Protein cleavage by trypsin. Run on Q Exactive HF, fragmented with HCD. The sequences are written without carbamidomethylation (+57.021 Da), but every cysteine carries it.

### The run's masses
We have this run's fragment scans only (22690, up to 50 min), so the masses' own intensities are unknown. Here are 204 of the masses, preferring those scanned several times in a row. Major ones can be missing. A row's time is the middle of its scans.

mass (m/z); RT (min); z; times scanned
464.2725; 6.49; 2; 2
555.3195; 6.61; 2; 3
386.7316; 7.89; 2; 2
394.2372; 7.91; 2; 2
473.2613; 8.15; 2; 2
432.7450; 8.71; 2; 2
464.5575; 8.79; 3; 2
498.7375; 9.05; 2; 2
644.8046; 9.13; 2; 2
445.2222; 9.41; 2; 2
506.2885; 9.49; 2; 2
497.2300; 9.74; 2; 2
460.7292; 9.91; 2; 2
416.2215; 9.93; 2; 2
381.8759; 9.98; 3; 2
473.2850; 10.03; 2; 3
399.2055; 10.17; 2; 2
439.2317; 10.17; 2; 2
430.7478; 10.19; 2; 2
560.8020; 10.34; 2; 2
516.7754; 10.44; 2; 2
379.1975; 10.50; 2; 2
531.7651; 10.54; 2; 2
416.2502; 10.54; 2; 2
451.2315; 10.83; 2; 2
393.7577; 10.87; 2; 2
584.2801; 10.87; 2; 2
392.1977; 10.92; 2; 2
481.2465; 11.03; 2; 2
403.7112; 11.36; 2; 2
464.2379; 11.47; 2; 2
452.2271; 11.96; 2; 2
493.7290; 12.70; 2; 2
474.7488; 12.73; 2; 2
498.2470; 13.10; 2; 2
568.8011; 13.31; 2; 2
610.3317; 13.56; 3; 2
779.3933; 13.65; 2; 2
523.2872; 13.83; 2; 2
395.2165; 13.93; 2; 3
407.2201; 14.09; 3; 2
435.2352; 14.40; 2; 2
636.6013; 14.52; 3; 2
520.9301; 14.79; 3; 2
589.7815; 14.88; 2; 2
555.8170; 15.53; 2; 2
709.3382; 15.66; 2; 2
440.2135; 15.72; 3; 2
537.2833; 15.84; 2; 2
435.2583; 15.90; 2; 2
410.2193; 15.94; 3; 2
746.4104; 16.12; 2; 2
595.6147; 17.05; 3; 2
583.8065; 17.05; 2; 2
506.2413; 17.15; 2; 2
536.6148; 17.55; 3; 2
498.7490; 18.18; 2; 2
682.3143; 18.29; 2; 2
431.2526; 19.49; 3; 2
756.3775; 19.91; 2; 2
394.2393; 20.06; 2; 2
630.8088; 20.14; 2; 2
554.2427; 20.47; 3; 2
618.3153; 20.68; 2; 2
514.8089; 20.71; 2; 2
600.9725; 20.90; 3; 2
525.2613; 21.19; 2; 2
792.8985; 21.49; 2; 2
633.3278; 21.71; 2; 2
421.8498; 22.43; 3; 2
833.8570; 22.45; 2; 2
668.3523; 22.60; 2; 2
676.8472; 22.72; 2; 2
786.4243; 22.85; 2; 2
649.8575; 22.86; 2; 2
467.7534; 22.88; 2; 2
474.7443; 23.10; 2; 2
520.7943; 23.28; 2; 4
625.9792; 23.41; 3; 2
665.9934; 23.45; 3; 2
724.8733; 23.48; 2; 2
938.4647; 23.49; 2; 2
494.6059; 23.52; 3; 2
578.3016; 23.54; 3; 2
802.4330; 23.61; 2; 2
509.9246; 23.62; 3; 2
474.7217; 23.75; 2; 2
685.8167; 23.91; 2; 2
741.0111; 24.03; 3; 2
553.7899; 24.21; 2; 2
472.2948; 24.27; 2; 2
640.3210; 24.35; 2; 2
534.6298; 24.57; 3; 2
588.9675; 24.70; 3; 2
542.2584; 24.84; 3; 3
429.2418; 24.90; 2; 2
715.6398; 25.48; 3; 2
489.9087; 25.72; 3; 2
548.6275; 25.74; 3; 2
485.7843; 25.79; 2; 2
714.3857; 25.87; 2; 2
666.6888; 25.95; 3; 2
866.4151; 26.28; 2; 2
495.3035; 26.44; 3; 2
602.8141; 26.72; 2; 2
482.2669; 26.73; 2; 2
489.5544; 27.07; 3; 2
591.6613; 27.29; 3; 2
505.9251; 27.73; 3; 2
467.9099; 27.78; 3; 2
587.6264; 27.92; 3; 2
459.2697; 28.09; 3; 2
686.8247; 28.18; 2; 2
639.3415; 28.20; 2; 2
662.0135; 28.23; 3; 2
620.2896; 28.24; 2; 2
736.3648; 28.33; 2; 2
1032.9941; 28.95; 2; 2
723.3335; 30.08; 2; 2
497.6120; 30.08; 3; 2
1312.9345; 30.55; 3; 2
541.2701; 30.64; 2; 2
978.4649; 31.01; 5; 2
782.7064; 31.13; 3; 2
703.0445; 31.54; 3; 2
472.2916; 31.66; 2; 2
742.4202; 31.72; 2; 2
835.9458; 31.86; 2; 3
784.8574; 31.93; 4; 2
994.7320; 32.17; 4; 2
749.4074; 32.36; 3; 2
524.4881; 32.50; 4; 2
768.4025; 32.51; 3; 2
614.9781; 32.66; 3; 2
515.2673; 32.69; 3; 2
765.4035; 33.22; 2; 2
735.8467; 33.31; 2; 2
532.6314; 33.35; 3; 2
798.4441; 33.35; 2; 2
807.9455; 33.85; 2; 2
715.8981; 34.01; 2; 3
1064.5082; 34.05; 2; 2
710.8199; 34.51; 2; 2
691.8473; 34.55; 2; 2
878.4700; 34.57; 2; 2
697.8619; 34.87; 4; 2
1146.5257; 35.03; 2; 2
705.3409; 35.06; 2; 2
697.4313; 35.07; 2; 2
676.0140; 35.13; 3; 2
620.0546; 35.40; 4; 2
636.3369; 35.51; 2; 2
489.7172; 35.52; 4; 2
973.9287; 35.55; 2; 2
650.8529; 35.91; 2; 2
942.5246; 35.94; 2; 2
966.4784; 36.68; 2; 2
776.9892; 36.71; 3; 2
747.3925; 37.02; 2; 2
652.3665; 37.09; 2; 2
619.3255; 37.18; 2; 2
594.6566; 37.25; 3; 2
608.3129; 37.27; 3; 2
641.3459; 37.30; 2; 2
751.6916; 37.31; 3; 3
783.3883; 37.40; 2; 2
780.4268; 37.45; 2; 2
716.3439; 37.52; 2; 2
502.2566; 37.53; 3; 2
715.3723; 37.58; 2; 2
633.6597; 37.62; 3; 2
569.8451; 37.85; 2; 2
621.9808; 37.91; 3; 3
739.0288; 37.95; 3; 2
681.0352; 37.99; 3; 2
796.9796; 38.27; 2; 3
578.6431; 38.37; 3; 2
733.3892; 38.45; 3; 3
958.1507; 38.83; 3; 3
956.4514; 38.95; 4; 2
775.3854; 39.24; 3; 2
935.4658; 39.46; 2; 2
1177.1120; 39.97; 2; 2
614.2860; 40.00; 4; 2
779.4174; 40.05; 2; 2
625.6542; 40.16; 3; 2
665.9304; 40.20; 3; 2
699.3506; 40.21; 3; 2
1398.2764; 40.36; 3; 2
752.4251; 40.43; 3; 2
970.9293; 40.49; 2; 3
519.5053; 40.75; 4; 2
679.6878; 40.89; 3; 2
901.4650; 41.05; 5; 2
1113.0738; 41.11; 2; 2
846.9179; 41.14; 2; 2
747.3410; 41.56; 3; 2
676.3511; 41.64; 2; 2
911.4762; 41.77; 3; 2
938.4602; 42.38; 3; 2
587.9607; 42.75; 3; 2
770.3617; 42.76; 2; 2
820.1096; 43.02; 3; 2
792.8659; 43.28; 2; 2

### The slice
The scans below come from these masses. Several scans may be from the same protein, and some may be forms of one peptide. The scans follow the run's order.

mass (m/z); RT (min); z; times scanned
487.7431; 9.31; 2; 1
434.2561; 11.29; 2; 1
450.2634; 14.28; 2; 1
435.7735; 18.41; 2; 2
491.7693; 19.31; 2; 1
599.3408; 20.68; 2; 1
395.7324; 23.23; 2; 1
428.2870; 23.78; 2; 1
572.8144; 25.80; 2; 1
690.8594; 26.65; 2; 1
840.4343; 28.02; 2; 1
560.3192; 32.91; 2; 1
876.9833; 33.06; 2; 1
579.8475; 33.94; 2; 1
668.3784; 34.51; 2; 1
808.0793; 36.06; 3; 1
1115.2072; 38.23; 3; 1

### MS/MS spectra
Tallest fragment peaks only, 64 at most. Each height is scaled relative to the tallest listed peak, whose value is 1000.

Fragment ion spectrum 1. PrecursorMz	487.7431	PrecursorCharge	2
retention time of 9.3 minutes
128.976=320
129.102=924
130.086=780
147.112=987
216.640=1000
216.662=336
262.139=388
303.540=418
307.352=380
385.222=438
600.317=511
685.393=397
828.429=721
Ranking:
  KDGSPLDDK | 0.90
Explained peaks:
  147.112 y1
  129.102 y1-H2O
  130.086 y1-NH3
  262.139 y2

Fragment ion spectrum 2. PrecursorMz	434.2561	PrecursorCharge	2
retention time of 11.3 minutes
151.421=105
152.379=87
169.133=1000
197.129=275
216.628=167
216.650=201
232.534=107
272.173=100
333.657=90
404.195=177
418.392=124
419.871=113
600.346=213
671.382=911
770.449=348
Ranking:
  PVASQLPR | 0.85
  something else | 0.15
Explained peaks:
  169.133 a2
  671.382 y6
  770.449 y7
  197.129 b2
  600.346 y5
  272.173 y2

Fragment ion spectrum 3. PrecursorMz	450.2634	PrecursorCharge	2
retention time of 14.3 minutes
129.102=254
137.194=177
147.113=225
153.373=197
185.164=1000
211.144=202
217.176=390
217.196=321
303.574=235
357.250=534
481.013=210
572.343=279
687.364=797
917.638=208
Ranking:
  VLDSGAPIK | 0.90
Explained peaks:
  185.164 a2
  687.364 y7
  357.250 y3
  572.343 y6
  129.102 y1-H2O
  147.113 y1
  211.144 PI internal

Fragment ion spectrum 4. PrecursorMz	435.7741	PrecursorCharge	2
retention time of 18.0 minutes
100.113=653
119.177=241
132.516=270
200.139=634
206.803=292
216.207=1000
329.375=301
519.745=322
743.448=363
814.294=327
Ranking:
  AKSIIPNK | 0.60
  something else | 0.40
Explained peaks:
  200.139 b2

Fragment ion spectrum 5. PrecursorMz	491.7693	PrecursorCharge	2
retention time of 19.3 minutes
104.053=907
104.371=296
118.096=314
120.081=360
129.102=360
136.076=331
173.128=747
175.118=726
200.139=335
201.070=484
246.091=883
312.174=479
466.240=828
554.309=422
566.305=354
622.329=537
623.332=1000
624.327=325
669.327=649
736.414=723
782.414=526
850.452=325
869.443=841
Ranking:
  LSLDELHR | 0.95
Explained peaks:
  869.443 y7
  173.128 a2
  175.118 y1
  669.327 y5
  782.414 y6
  312.174 y2
  554.309 y4

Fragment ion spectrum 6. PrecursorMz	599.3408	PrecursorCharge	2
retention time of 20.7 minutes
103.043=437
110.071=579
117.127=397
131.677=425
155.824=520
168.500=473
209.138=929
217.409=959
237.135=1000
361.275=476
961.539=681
Ranking:
  VHAQVQQFLK | 0.60
  something else | 0.40
Explained peaks:
  237.135 b2
  209.138 a2
  961.539 y8
  110.071 H immonium

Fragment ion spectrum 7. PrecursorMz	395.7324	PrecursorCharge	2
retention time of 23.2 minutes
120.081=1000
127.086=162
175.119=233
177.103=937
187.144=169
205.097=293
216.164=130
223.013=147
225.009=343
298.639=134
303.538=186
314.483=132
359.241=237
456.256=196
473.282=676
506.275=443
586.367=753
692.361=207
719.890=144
Ranking:
  GFLNLAR | 0.99
Explained peaks:
  120.081 F immonium
  177.103 a2
  586.367 y5
  473.282 y4
  205.097 b2
  359.241 y3
  175.119 y1
  456.256 y4-NH3

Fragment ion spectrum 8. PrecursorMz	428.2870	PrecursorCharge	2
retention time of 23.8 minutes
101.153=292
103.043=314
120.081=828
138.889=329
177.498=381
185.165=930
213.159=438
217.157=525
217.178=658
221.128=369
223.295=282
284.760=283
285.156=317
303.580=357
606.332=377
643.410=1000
Ranking:
  VLLELLR | 0.30
  VLLEILR | 0.30
  something else | 0.40
Leucine and isoleucine cannot be told apart here.
Explained peaks for the leading candidate:
  643.410 y5
  185.165 a2
  213.159 b2

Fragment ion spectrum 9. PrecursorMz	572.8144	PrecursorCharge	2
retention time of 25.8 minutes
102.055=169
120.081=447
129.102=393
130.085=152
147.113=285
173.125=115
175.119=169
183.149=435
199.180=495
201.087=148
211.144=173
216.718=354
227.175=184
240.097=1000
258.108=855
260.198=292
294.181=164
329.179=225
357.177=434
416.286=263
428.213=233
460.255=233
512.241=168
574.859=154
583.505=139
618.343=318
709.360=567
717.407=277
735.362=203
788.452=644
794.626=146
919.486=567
Ranking:
  [+42.0106]-ASGVAVSDGVIK | 0.99
Explained peaks:
  240.097 b3-H2O
  258.108 b3
  788.452 y8
  357.177 b4
  129.102 y1-H2O
  618.343 y6
  260.198 y2
  147.113 y1
  717.407 y7
  416.286 y4
  428.213 b5
  329.179 a4
  130.085 y1-NH3
  201.087 b2

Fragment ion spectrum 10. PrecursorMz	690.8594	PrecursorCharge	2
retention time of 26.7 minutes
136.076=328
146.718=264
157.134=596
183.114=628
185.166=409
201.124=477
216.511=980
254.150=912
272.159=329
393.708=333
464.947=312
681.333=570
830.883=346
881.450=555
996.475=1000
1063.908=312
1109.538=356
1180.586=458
Ranking:
  LSALSAGSNEYLR | 0.90
Explained peaks:
  996.475 y9
  254.150 b3-H2O
  183.114 b2-H2O
  201.124 b2
  1180.586 y11
  1109.538 y10
  272.159 b3
  136.076 Y immonium

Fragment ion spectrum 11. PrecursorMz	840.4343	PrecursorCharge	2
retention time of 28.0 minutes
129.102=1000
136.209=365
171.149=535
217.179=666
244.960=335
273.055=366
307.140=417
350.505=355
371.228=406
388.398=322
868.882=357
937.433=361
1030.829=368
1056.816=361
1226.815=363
Ranking:
  KHQITHLEEKQCK picked at isotope +1 | 0.25
  KHQITHLEEKQ[+0.9840]CK | 0.15
  KHQ[+0.9840]ITHLEEKQCK | 0.10
  something else | 0.50
Deamidation and a 13C precursor both add about 1 Da.
Explained peaks for the leading candidate:
  129.102 y1-H2O
  307.140 y2

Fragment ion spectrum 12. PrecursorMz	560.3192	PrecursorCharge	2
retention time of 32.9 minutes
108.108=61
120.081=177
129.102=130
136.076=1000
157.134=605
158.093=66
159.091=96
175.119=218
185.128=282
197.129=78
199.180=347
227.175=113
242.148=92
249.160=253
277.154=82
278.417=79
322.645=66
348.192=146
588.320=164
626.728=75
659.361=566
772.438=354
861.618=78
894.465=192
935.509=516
Ranking:
  ALYLANWIR | 0.99
Explained peaks:
  136.076 Y immonium
  157.134 a2
  659.361 y5
  935.509 y7
  772.438 y6
  185.128 b2
  249.160 LY-CO internal
  175.119 y1
  588.320 y4
  348.192 b3
  159.091 W immonium
  277.154 LY internal
  158.093 y1-NH3

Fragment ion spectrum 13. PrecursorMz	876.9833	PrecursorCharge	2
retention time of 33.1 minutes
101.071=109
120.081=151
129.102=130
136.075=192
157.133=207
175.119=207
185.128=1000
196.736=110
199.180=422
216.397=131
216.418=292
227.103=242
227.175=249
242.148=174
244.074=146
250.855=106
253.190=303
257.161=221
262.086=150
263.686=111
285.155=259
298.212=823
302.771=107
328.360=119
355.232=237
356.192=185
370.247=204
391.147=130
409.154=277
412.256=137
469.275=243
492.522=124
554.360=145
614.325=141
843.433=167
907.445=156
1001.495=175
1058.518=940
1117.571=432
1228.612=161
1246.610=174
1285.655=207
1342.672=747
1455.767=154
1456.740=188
Ranking:
  IAILGFAFKKDTGDTR | 0.90
Explained peaks:
  185.128 b2
  298.212 b3
  1342.672 y12
  355.232 AILG internal
  157.133 a2
  175.119 y1
  1285.655 y11
  1455.767 y13
  120.081 F immonium

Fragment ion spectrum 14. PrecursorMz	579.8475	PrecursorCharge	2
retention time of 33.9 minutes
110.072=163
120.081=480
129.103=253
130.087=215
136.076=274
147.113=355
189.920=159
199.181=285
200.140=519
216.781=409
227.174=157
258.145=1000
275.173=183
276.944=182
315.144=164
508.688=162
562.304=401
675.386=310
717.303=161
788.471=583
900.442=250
Ranking:
  EKLLLWTQK | 0.98
Explained peaks:
  258.145 b2
  788.471 y6
  562.304 y4
  147.113 y1
  675.386 y5
  199.181 LL-CO internal
  129.103 y1-H2O
  130.087 y1-NH3
  275.173 y2
  227.174 LL internal

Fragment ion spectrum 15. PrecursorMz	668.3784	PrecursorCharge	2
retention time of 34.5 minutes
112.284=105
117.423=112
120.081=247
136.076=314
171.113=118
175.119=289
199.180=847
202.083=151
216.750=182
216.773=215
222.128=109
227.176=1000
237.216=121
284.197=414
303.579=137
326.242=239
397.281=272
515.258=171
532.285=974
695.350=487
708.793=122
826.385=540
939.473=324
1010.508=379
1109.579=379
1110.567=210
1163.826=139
Ranking:
  LIVALMYPPYR | 0.99
Explained peaks:
  227.176 b2
  532.285 y4
  199.180 a2
  826.385 y6
  695.350 y5
  284.197 IVA internal
  1109.579 y9
  1010.508 y8
  939.473 y7
  136.076 Y immonium
  175.119 y1
  397.281 b4
  326.242 b3
  515.258 y4-NH3
  171.113 VA internal

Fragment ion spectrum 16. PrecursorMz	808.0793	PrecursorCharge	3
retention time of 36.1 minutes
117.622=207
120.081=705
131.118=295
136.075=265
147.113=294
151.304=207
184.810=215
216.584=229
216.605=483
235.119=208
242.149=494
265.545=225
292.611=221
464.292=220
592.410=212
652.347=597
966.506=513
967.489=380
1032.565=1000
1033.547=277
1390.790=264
Ranking:
  LQPHEFQGGTFTISNLGMFGIK | 0.60
  something else | 0.40
Explained peaks:
  120.081 F immonium
  652.347 y6
  966.506 y9
  242.149 b2
  147.113 y1
  464.292 y4

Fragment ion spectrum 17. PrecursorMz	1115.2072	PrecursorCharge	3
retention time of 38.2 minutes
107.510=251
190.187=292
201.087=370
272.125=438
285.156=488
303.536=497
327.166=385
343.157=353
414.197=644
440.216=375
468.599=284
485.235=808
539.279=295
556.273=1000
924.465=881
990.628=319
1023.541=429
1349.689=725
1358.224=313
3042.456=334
Ranking:
  EAAAAPAAASGPNQM[+15.9949]SFTFASPTQVFFNGANVR | 0.60
  something else | 0.40
Explained peaks:
  924.465 y8
  1349.689 y12
  414.197 b5
  285.156 ANV internal
  272.125 b3
  1023.541 y9
  327.166 PTQ internal
  201.087 b2
  343.157 b4

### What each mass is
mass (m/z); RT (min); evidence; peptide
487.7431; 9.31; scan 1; KDGSPLDDK
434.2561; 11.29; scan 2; PVASQLPR
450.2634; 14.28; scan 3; VLDSGAPIK
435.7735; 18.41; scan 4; AKSIIPNK (uncertain)
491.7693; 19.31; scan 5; LSLDELHR
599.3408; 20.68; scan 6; VHAQVQQFLK (uncertain)
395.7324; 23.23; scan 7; GFLNLAR
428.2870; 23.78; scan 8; VLLELLR (only a guess)
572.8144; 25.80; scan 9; [+42.0106]-ASGVAVSDGVIK
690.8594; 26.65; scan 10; LSALSAGSNEYLR
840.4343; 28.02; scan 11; KHQITHLEEKQCK picked at isotope +1 (only a guess)
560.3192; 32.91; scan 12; ALYLANWIR
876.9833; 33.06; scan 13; IAILGFAFKKDTGDTR
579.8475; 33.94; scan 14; EKLLLWTQK
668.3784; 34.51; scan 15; LIVALMYPPYR
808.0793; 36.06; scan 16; LQPHEFQGGTFTISNLGMFGIK (uncertain)
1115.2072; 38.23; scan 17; EAAAAPAAASGPNQM[+15.9949]SFTFASPTQVFFNGANVR (uncertain)